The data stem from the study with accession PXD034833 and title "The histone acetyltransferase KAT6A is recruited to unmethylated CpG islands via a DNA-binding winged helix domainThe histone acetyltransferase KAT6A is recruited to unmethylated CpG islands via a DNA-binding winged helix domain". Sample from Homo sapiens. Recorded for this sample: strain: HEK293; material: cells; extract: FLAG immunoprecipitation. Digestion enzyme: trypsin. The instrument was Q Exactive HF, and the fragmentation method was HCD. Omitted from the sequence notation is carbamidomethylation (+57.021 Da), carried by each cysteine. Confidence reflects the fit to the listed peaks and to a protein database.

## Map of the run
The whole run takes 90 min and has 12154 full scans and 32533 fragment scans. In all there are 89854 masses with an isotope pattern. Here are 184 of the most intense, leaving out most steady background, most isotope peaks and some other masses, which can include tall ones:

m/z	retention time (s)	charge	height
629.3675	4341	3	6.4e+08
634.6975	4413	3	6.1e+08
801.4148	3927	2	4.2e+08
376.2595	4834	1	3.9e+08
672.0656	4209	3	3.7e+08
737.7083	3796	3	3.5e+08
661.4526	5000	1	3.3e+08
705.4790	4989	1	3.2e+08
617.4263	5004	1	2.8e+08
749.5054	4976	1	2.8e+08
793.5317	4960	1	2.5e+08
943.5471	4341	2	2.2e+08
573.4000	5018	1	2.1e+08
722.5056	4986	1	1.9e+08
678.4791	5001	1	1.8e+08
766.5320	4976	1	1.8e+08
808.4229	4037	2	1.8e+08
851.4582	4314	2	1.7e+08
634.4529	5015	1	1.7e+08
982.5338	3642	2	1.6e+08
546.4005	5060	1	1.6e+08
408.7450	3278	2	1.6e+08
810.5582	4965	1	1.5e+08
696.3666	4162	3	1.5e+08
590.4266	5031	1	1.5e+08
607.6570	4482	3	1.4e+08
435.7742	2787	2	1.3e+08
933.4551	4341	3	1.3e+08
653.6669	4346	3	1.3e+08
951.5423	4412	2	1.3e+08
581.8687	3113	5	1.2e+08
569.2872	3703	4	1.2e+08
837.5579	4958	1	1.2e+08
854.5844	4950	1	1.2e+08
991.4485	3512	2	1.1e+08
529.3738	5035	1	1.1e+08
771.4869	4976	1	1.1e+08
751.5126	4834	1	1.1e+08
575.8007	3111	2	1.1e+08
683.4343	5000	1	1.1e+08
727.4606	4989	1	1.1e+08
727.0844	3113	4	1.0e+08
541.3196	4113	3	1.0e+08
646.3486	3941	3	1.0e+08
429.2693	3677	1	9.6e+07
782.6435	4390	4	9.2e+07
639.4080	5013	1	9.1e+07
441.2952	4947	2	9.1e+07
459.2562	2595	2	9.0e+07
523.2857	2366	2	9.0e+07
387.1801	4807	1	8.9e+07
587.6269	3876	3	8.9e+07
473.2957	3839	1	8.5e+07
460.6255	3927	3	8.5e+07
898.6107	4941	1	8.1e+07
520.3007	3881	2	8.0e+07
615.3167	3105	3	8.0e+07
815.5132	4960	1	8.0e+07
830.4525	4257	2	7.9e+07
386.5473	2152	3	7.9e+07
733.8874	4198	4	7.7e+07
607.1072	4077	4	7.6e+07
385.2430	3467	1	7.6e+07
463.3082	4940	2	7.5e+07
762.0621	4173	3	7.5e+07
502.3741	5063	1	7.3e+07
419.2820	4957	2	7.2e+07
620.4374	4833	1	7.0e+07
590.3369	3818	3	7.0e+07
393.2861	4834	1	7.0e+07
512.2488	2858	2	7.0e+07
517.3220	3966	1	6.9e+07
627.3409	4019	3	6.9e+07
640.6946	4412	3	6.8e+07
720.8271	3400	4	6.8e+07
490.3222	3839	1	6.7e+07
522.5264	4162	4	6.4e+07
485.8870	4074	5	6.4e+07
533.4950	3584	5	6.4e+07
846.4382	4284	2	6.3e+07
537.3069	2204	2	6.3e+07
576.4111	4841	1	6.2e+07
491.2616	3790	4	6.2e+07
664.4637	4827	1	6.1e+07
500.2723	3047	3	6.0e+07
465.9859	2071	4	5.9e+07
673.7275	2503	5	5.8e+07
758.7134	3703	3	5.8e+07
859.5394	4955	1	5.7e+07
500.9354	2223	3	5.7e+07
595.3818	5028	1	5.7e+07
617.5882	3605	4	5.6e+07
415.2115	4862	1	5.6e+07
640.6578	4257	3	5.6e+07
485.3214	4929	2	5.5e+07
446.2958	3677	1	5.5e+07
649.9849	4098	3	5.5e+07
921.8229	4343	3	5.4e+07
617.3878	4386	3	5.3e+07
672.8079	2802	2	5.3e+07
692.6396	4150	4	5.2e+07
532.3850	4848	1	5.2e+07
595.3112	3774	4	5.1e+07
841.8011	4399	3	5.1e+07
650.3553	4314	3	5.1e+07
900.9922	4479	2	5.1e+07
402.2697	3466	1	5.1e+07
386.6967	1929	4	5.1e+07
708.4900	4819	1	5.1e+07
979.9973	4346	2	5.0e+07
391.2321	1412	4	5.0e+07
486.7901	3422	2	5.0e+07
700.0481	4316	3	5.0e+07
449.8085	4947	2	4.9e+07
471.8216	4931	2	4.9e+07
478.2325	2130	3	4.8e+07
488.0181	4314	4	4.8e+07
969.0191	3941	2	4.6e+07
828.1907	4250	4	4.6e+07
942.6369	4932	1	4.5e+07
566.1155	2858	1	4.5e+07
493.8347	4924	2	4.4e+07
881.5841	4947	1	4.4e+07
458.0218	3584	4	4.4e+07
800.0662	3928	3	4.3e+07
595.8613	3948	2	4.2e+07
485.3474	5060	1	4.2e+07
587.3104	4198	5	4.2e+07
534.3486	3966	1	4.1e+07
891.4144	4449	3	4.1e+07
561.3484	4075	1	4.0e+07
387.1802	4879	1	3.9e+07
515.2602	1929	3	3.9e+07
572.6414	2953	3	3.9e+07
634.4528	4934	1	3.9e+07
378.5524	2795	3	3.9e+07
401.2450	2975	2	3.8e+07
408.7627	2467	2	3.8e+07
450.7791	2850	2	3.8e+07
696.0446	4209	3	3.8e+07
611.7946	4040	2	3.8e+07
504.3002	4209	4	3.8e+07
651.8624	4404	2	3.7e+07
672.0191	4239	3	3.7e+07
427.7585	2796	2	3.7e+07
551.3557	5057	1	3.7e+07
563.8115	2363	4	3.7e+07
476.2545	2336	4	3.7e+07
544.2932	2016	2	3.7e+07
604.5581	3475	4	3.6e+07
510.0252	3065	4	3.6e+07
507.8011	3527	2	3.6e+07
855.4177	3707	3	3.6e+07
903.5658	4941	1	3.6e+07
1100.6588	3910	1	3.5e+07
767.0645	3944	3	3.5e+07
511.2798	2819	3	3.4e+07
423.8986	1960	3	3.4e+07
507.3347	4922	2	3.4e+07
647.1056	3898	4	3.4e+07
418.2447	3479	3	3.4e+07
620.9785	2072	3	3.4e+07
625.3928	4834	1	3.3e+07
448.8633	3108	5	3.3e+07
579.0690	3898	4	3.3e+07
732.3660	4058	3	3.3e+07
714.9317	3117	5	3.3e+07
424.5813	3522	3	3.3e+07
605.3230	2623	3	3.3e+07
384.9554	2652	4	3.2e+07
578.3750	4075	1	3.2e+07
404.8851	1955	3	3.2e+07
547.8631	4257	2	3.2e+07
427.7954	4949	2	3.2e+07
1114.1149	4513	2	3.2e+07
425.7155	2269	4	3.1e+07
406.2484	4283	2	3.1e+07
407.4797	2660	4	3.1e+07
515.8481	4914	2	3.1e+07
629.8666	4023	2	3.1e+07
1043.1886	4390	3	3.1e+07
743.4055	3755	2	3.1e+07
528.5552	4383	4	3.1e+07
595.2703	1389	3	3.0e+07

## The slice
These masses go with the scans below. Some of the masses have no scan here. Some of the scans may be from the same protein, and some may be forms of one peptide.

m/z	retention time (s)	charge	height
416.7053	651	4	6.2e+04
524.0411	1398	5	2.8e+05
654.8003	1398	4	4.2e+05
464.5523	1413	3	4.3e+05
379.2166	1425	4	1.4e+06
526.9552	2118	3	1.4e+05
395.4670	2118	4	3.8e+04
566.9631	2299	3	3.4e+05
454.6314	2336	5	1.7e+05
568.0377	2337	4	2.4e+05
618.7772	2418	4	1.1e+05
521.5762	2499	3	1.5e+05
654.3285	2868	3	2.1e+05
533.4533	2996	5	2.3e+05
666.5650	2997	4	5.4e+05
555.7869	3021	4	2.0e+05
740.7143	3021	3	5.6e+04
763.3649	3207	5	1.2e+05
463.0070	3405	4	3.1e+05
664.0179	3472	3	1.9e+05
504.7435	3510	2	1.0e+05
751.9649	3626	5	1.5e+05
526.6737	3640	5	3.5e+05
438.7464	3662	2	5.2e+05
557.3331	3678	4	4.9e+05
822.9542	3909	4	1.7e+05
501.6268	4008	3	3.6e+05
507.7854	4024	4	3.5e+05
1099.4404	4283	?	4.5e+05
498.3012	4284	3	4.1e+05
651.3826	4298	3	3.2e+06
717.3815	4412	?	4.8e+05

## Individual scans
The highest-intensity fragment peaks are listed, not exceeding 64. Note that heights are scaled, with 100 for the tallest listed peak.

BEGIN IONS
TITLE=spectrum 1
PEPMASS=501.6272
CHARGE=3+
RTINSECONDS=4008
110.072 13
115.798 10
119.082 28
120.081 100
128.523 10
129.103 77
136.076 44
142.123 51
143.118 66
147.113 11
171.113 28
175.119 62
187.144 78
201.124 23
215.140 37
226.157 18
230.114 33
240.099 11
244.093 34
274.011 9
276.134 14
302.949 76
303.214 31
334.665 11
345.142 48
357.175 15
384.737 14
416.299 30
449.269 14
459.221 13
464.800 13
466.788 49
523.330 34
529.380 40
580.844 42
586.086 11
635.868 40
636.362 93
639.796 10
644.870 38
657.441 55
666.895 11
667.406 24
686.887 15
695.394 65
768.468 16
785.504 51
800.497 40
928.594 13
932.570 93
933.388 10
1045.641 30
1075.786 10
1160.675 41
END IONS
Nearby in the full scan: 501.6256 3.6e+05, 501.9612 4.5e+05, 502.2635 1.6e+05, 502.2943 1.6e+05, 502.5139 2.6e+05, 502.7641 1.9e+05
ID: ITQDIFQQLLKR 99%
Interpreted peaks:
120.081  imm(F)
636.362  y10-NH3^2
932.570  y7
187.144  a2
695.394  y11^2
175.119  y1
657.441  y5
785.504  y6
466.788  y7^2
345.142  internal TQD
580.844  y9^2
1160.675  y9
529.380  y4
635.868  y10-H2O^2
644.870  y10^2
215.140  b2
523.330  y8^2
244.093  internal QD
230.114  internal TQ
303.214  y2
416.299  y3
1045.641  y8
768.468  y6-NH3
357.175  internal QDI
686.887  y11-NH3^2
276.134  internal FQ
384.737  y6-NH3^2

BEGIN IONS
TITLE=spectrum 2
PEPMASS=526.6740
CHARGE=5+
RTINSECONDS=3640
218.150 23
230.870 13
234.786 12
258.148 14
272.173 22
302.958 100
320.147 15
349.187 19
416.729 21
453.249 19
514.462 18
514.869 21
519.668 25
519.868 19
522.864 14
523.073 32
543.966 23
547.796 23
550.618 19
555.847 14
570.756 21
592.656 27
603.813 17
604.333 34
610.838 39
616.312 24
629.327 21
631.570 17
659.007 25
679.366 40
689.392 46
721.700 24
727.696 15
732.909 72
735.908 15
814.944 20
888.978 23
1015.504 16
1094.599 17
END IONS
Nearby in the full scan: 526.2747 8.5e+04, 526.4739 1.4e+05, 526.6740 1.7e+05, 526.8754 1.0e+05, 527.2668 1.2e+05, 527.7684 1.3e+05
ID: NTEDRHVFSAIHSTRDILSVMAK via the M+2 peak 90%
Interpreted peaks:
679.366  y12^2
610.838  y11^2
592.656  y16^3
218.150  y2
570.756  b10-NH3^2
814.944  y15^2
349.187  y3
453.249  y12^3
735.908  y13^2
522.864  p-NH3^5

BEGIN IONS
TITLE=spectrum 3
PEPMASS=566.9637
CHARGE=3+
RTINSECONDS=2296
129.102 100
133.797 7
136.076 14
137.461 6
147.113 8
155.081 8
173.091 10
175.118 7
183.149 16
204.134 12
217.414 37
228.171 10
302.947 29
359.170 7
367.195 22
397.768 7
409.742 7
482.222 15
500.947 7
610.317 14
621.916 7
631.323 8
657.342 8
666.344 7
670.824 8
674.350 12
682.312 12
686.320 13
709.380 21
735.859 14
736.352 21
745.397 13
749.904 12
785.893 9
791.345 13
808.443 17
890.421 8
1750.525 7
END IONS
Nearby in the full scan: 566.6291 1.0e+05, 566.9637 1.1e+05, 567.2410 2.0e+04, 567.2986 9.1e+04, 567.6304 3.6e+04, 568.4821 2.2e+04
ID: unidentified

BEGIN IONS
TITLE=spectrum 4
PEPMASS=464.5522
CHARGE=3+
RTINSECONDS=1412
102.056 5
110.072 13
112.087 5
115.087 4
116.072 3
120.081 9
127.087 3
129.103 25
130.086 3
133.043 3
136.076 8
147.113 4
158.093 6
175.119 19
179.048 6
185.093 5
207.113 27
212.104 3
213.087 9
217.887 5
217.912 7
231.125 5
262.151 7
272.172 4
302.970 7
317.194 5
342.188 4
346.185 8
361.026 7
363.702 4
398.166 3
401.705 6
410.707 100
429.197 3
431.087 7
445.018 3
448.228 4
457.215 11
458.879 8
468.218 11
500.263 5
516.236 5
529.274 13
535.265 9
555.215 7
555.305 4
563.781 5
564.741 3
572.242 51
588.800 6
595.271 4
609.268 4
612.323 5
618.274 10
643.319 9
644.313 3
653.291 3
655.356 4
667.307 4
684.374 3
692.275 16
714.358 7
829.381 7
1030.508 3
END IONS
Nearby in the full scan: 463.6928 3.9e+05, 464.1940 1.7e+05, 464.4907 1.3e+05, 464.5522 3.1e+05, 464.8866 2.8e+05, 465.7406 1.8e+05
ID: RGGADDERSSWR 99%
Interpreted peaks:
410.707  y6^2
572.242  b6
175.119  y1
457.215  b5
468.218  y7^2
618.274  y11^2
535.265  y4
458.879  p-NH3^3
346.185  y5^2
555.215  b6-NH3
401.705  y6-H2O^2
158.093  y1-NH3
102.056  imm(E)
112.087  imm(R-NH3)
609.268  b11^2
448.228  y3
342.188  b4
429.197  b8^2

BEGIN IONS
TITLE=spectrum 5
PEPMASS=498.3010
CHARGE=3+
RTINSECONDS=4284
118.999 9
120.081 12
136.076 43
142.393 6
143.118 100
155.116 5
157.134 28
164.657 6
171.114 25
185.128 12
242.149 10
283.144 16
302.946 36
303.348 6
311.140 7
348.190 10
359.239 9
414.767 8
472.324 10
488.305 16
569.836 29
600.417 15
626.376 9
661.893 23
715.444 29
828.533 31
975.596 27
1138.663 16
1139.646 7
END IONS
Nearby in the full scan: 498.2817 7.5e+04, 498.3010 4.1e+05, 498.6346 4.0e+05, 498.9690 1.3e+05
ID: AVALYFIDKLALR 99%
Interpreted peaks:
143.118  a2
136.076  imm(Y)
828.533  y7
715.444  y6
569.836  y9^2
157.134  internal AL-CO
975.596  y8
171.114  b2
661.893  y11^2
283.144  internal YF-CO
488.305  y8^2
1138.663  y9
600.417  y5
185.128  internal AL
120.081  imm(F)
472.324  y4
348.190  internal ALY
242.149  b3
626.376  y10^2
359.239  y3
414.767  y7^2
311.140  internal YF

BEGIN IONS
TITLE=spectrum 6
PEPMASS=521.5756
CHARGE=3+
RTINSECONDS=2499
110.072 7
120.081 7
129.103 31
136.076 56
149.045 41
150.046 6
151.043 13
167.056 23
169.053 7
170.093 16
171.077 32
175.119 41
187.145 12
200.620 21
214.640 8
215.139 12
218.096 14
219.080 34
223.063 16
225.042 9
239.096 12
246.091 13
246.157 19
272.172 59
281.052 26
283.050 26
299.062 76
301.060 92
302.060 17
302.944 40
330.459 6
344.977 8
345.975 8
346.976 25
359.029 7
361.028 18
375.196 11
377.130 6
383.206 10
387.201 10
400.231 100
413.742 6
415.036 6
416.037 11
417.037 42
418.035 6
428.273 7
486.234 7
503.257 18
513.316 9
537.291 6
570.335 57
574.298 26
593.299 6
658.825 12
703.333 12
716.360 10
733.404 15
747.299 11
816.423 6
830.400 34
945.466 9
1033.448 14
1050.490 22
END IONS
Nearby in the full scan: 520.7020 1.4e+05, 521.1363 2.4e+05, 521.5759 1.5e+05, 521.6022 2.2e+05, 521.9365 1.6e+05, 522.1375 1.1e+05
ID: DMNEKELEAQEAR 99%
Interpreted peaks:
175.119  y1
219.080  a2
574.298  y5
246.157  y2
503.257  y4
658.825  y11^2
703.333  y6
375.196  y3
747.299  b6
945.466  y8
486.234  y4-NH3
537.291  y9^2
593.299  y10-NH3^2
816.423  y7
Probably mixed in: LTRDETNYGIPQR, charge 3, m/z 521.60; its peaks: b2 215.139, y3 400.231, y4 513.316, y5 570.335, b6 716.360, y6 733.404, b7 830.400, b9 1050.490

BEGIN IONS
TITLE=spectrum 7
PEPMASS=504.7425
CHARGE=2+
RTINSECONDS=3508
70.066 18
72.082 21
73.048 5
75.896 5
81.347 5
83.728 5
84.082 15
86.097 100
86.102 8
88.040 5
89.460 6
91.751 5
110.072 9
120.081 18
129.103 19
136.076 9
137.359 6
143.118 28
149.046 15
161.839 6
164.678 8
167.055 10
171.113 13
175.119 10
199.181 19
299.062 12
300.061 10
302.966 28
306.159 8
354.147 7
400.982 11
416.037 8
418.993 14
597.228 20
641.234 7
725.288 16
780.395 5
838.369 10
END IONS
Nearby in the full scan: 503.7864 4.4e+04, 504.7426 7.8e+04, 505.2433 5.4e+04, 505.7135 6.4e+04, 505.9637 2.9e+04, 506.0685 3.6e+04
ID: GLLQCMMR 99%
Interpreted peaks:
86.097  imm(L/I)
143.118  a2
597.228  y4
725.288  y5
171.113  b2
838.369  y6
175.119  y1
306.159  y2

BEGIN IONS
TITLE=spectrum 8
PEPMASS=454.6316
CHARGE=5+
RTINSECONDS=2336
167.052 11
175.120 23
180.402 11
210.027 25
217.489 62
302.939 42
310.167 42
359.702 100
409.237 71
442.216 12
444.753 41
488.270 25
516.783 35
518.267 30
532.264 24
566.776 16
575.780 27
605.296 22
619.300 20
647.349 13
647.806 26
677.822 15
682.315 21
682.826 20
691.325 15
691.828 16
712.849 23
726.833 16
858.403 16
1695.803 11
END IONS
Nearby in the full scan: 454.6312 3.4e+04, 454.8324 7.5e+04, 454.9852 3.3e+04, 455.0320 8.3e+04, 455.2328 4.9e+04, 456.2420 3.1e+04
ID: GRGGGGGGFRGFSSGSAVVSGGSRR 90%
Interpreted peaks:
359.702  y7^2
409.237  y8^2
310.167  y6^2
444.753  y9^2
516.783  y11^2
575.780  b13^2
647.806  b15^2
488.270  y10^2
532.264  b12^2
175.120  y1
682.315  b16-H2O^2
619.300  b14^2
726.833  b17^2
691.828  b16^2+i
566.776  b13-H2O^2
691.325  b16^2
442.216  b6

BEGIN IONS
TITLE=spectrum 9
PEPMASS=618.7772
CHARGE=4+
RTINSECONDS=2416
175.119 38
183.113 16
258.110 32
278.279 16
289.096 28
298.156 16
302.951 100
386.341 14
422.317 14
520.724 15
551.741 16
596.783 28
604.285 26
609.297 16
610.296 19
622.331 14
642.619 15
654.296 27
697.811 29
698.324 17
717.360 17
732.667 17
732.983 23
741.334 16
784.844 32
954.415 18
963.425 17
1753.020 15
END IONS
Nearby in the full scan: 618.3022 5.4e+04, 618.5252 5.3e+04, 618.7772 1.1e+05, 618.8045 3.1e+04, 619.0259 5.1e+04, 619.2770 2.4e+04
ID: SSTPSSPTGTSSSDSGGHHIGWGER via the M+1 peak 90%
Interpreted peaks:
175.119  y1
784.844  y15^2
258.110  b3-H2O
697.811  y13^2
596.783  y11^2
654.296  y12^2
604.285  y5
954.415  y19-NH3^2
732.667  y22^3
717.360  y6
741.334  y14^2

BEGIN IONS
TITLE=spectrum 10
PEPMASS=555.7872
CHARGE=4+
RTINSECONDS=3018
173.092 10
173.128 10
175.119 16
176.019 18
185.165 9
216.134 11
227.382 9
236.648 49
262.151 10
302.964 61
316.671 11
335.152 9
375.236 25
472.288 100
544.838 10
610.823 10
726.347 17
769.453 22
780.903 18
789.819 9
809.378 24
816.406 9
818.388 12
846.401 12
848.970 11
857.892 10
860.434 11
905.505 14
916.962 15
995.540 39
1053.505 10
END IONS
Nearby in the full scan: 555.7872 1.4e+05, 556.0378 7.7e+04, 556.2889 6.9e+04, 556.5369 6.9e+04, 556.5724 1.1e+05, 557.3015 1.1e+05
ID: TASKNSAADLEHPEPSLPLSR 99%
Interpreted peaks:
472.288  y4
236.648  y4^2
995.540  y9
375.236  y3
809.378  b16-H2O^2
769.453  y7
780.903  y14^2
726.347  b14^2
175.119  y1
916.962  y17^2
818.388  b16^2
846.401  b9
216.134  internal SK
262.151  y2
173.092  b2

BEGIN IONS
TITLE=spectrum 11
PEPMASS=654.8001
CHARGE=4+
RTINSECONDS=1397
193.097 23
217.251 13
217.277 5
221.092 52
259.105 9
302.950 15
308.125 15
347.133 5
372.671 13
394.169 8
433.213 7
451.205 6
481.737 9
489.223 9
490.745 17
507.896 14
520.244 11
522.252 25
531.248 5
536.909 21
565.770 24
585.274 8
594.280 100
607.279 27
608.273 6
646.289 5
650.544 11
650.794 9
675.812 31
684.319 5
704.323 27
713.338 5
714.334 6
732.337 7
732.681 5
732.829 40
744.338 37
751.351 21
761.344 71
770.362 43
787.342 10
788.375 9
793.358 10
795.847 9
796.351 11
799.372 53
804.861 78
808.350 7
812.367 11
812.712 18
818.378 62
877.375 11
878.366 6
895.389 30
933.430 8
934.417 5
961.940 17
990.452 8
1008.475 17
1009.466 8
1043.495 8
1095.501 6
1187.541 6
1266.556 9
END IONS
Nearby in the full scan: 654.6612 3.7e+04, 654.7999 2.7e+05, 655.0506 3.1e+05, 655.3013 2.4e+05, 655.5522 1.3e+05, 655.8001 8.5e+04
ID: YGSGGGSKGGSISGGGYGSGGGKHSSGGGSR 99%
Interpreted peaks:
594.280  y14^2
804.861  y19^2
761.344  y18^2
818.378  y30^3
799.372  y29^3
221.092  b2
770.362  y28^3
732.829  y17^2
744.338  y8
675.812  y15^2
895.389  b11
607.279  y7
704.323  y16^2
522.252  y12^2
565.770  y13^2
193.097  a2
536.909  y19^3
961.940  y23^2
1008.475  b12
308.125  b3
507.896  y18^3
372.671  y8^2
520.244  y6
877.375  b11-H2O
650.544  p-NH3^4
796.351  y19-NH3^2
787.342  b19^2
795.847  y19-H2O^2
650.794  p-NH3^4+i
259.105  internal GSGG
1266.556  b16
933.430  y22^2
585.274  y14-H2O^2
990.452  b12-H2O
1043.495  y12
732.337  y26^3
808.350  b10
433.213  y5
878.366  b11-NH3
1187.541  y14
1095.501  b13
347.133  b4-H2O
713.338  y25^3
684.319  y24^3

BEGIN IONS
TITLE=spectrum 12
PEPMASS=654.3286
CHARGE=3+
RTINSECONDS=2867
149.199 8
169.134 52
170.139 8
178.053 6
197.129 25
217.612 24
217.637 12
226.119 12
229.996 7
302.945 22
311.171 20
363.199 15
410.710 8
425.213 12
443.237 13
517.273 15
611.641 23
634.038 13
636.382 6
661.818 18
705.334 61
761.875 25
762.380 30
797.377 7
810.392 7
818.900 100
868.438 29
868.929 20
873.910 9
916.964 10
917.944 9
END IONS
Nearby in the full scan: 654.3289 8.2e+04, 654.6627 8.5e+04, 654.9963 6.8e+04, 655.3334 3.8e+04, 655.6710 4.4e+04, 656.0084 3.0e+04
ID: GAPVNISSSDLTGRQDTSR 99%
Interpreted peaks:
818.900  y15^2
705.334  y13^2
169.134  internal PV-CO
762.380  y6
868.438  y16^2
761.875  y14^2
197.129  internal PV
611.641  y17^3
311.171  internal PVN
661.818  y12^2
363.199  y3
517.273  y9^2
443.237  internal TGRQ
226.119  b3
916.964  y17^2
170.139  internal PV-CO+i
810.392  y15-NH3^2

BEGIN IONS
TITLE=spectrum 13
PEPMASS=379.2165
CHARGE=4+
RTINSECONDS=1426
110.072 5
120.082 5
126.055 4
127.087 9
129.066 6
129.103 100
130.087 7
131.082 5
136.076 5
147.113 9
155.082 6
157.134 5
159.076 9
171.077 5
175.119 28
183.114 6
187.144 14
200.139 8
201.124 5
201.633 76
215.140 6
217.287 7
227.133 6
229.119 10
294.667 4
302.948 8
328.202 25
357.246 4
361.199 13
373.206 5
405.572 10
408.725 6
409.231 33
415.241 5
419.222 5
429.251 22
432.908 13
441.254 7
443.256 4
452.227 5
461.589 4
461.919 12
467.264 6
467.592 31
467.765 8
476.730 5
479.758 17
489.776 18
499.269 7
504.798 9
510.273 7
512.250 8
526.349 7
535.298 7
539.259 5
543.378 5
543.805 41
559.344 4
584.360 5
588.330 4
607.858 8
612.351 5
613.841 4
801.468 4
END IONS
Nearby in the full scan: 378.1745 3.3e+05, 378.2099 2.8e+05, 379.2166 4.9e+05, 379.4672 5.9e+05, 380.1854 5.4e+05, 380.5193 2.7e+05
ID: IDAKKEQLADARR 99%
Interpreted peaks:
201.633  y3^2
543.805  y9^2
467.592  y12^3
175.119  y1
429.251  y11^3
479.758  y8^2
405.572  y10^3
229.119  b2
607.858  y10^2
535.298  y9-NH3^2
499.269  y4-H2O
415.241  y7^2
201.124  a2
588.330  y5
294.667  y5^2

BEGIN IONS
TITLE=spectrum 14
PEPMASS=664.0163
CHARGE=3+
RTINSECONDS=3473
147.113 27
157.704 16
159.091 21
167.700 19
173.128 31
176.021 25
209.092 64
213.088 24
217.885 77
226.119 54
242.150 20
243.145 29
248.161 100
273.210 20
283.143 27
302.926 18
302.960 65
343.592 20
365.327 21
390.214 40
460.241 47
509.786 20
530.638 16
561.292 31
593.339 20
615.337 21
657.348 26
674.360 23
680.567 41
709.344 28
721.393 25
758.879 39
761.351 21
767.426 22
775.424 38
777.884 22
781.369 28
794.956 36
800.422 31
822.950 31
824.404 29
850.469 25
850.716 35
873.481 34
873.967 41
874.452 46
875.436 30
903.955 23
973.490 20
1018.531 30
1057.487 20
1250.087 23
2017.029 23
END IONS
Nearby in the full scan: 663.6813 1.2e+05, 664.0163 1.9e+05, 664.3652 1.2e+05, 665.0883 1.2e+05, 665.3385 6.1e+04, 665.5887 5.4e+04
ID: NKFYSFALDKTITPDTK via the M+1 peak 99%
Interpreted peaks:
248.161  y2
226.119  b2-NH3
460.241  y4
873.967  y15^2
390.214  b3
775.424  y7
800.422  y14^2
561.292  y5
1018.531  y9
243.145  b2
147.113  y1
657.348  y6-NH3
674.360  y6

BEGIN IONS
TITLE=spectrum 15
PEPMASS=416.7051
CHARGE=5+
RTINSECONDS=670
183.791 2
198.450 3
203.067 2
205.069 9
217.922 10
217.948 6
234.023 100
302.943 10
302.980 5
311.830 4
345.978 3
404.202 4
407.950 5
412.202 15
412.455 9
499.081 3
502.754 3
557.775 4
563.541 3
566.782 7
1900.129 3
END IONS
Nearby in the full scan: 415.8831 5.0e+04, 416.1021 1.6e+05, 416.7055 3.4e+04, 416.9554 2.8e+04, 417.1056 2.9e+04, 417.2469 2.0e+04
ID: unknown

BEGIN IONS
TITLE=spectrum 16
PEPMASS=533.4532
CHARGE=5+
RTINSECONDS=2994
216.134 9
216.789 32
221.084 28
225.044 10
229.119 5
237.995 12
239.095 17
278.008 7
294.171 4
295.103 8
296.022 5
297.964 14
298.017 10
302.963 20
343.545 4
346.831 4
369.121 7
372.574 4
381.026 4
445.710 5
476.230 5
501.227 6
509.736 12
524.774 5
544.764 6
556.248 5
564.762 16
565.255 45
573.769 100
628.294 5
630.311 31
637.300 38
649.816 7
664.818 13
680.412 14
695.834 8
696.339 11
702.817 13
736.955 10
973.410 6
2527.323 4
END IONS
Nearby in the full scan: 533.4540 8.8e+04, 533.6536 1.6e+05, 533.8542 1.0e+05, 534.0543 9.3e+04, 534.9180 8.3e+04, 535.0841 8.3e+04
ID: SKEEQEKVEADMIQQREEWDR 90%
Interpreted peaks:
573.769  y8^2
565.255  y8-NH3^2
637.300  b11^2
630.311  y9^2
564.762  y8-H2O^2
702.817  b12^2
509.736  y7^2
696.339  y10^2+i
216.134  b2
695.834  y10^2
501.227  y7-NH3^2
229.119  internal VE
445.710  y6^2
628.294  b11-H2O^2
476.230  y3

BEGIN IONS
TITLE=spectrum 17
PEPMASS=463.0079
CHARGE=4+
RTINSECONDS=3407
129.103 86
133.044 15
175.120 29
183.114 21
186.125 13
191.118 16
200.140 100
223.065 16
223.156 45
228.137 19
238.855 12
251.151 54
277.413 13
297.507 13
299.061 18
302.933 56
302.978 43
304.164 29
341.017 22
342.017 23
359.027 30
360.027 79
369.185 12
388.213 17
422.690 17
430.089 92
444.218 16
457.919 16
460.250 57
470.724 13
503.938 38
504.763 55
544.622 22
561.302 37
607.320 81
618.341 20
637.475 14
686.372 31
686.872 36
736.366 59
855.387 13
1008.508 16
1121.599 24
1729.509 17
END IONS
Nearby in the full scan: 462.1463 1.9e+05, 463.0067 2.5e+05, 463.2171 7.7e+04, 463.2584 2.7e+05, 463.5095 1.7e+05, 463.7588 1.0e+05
ID: NLLHHILSGKEFGVER 99%
Interpreted peaks:
200.140  a2
607.320  y5
736.366  y6
460.250  y4
504.763  y9^2
251.151  internal LH
223.156  internal LH-CO
561.302  y10^2
686.872  b12-NH3^2
686.372  y12^2
175.120  y1
304.164  y2
1121.599  y10
228.137  b2
388.213  internal LHH
457.919  y12^3
1008.508  y9
186.125  internal GK

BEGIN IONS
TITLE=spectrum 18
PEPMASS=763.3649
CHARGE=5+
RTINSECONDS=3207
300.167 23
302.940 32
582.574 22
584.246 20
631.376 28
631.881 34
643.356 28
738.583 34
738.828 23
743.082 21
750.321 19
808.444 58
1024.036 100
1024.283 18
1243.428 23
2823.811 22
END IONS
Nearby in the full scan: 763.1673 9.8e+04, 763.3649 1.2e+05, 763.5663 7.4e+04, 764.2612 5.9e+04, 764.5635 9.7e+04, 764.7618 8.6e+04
ID: no confident match

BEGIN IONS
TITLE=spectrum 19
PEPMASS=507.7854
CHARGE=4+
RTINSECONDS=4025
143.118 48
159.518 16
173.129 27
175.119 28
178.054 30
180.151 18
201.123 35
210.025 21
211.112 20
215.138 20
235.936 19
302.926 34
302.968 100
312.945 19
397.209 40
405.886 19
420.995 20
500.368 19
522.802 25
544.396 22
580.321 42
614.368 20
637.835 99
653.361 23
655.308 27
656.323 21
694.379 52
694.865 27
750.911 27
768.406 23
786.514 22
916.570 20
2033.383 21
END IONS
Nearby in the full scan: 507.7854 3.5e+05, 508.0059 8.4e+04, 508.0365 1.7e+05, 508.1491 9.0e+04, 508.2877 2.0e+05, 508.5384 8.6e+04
ID: EVVSLLLDDEELEKKLR 99%
Interpreted peaks:
637.835  y10^2
694.379  y11^2
580.321  y9^2
397.209  b4-H2O
201.123  a2
175.119  y1
750.911  y12^2
522.802  y8^2
544.396  y4
786.514  y6
211.112  b2-H2O

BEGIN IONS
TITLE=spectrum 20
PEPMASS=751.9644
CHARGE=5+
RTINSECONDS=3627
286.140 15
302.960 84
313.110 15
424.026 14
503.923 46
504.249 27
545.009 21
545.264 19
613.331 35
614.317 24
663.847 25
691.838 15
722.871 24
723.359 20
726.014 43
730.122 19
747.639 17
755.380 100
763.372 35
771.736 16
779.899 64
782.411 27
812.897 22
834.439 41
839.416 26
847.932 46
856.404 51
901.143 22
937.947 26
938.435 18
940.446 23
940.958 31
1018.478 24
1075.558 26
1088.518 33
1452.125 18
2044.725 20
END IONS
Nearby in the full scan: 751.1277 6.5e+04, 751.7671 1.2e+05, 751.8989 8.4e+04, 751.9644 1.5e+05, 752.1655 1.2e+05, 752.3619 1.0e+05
ID: unknown

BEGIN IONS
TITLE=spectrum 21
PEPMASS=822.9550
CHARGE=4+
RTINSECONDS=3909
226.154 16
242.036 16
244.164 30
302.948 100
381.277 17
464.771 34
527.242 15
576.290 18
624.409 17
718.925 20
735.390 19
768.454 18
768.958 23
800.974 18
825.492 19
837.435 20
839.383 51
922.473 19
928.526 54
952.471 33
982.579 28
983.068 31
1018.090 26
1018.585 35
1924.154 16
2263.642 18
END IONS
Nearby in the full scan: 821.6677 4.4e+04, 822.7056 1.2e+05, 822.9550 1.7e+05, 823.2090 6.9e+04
ID: TAPPVTNNSEIQASEVLVAADKEKVAPVIAPK via the M+2 peak 60%; other 40%
Interpreted peaks:
1018.585  y20^2+i
244.164  y2
982.579  y19^2
1018.090  y20^2
768.958  y15^2+i
718.925  y14^2
768.454  y15^2
624.409  y6
226.154  y2-H2O

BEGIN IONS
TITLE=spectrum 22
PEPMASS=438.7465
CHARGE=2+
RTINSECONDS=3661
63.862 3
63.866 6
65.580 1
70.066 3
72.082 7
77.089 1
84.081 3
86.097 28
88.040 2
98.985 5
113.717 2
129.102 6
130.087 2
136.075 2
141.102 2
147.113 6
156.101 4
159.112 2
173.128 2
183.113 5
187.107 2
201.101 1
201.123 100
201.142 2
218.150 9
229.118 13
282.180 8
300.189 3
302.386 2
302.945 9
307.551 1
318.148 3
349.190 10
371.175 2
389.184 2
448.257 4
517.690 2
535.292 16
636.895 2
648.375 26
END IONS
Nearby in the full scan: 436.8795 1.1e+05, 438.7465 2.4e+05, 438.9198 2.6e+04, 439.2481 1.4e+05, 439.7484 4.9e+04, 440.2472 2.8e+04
ID: DILSVMAK 99%
Interpreted peaks:
201.123  a2
86.097  imm(L/I)
648.375  y6
535.292  y5
229.118  b2
349.190  y3
218.150  y2
72.082  imm(V)
147.113  y1
129.102  y1-H2O
448.257  y4
84.081  imm(K-NH3)
318.148  internal SVM
389.184  internal SVMA
130.087  y1-NH3
159.112  internal SV-CO
88.040  a1
187.107  internal SV

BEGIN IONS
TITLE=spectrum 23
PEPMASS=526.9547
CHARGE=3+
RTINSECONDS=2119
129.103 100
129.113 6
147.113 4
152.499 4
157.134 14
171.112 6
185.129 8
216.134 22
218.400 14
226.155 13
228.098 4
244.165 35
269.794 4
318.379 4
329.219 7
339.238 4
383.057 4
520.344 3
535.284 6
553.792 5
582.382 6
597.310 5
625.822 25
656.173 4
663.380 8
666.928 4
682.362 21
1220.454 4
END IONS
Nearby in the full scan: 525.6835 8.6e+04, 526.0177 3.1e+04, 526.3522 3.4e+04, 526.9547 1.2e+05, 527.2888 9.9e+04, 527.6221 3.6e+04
ID: SKIGSTDNIKYQPK 99%
Interpreted peaks:
129.103  y1-H2O
244.165  y2
625.822  y11^2
216.134  b2
682.362  y12^2
226.155  y2-H2O
663.380  y5
329.219  b3
171.112  internal IG
535.284  y4
553.792  y9^2
597.310  y10^2
147.113  y1

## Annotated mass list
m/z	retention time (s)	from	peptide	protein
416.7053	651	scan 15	no label	-
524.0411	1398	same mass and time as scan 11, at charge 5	YGSGGGSKGGSISGGGYGSGGGKHSSGGGSR	KRT2 (or a close relative), a contaminant
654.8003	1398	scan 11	YGSGGGSKGGSISGGGYGSGGGKHSSGGGSR	KRT2 (or a close relative), a contaminant
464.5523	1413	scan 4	RGGADDERSSWR	EIF3A
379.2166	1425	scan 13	IDAKKEQLADARR	TOP1
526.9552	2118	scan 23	SKIGSTDNIKYQPK	MAP2
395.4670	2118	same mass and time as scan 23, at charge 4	SKIGSTDNIKYQPK	MAP2
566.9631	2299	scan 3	no label	-
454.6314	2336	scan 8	GRGGGGGGFRGFSSGSAVVSGGSRR	KRT2 (or a close relative), a contaminant
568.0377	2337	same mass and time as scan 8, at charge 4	GRGGGGGGFRGFSSGSAVVSGGSRR	KRT2 (or a close relative), a contaminant
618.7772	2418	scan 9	SSTPSSPTGTSSSDSGGHHIGWGER via the M+1 peak	PHKA2
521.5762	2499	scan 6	DMNEKELEAQEAR	PAF1
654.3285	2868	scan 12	GAPVNISSSDLTGRQDTSR	CSNK1D
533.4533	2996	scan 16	SKEEQEKVEADMIQQREEWDR	MRPS5
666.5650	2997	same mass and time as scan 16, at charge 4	SKEEQEKVEADMIQQREEWDR	MRPS5
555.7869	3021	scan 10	TASKNSAADLEHPEPSLPLSR	SPEN
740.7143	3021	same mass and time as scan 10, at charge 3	TASKNSAADLEHPEPSLPLSR	SPEN
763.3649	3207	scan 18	no label	-
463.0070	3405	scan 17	NLLHHILSGKEFGVER	PHKA2 (or a close relative)
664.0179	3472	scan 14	NKFYSFALDKTITPDTK via the M+1 peak	SPEN
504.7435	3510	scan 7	GLLQCMMR	PHKA2
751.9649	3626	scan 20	no label	-
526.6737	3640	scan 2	NTEDRHVFSAIHSTRDILSVMAK via the M+2 peak	PHKA2
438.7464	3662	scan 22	DILSVMAK	PHKA2
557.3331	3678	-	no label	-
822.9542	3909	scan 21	TAPPVTNNSEIQASEVLVAADKEKVAPVIAPK via the M+2 peak (uncertain)	SPEN, if the peptide is right
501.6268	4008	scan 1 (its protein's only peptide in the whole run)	ITQDIFQQLLKR	MARS1 (rests on one peptide)
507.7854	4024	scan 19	EVVSLLLDDEELEKKLR	INO80
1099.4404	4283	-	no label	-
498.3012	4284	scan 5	AVALYFIDKLALR	TOP1 (or a close relative)
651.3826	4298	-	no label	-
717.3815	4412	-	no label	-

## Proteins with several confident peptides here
- Scans 2, 7, 9, 17 and 22: 5 peptides of Phosphorylase b kinase regulatory subunit alpha, liver isoform (PHKA2, P46019). These scans cover residues 87-94, 683-705, 953-968 and 1039-1063 of its 1235 residues. 1 of the peptides could also come from a close relative.
- Scans 5 and 13: 2 peptides of DNA topoisomerase 1 (TOP1, P11387). These scans cover residues 476-488 and 651-663 of its 765 residues. 1 of the peptides could also come from a close relative.
- Scans 8 and 11: 2 peptides of Keratin, type II cytoskeletal 2 epidermal (KRT2, P35908), a common contaminant. These scans cover residues 11-35 and 573-603 of its 639 residues.
- Scans 10 and 14: 2 peptides of Msx2-interacting protein (SPEN, Q96T58). These scans cover residues 1429-1445 and 1878-1898 of its 3664 residues. Scan 21 may belong here too.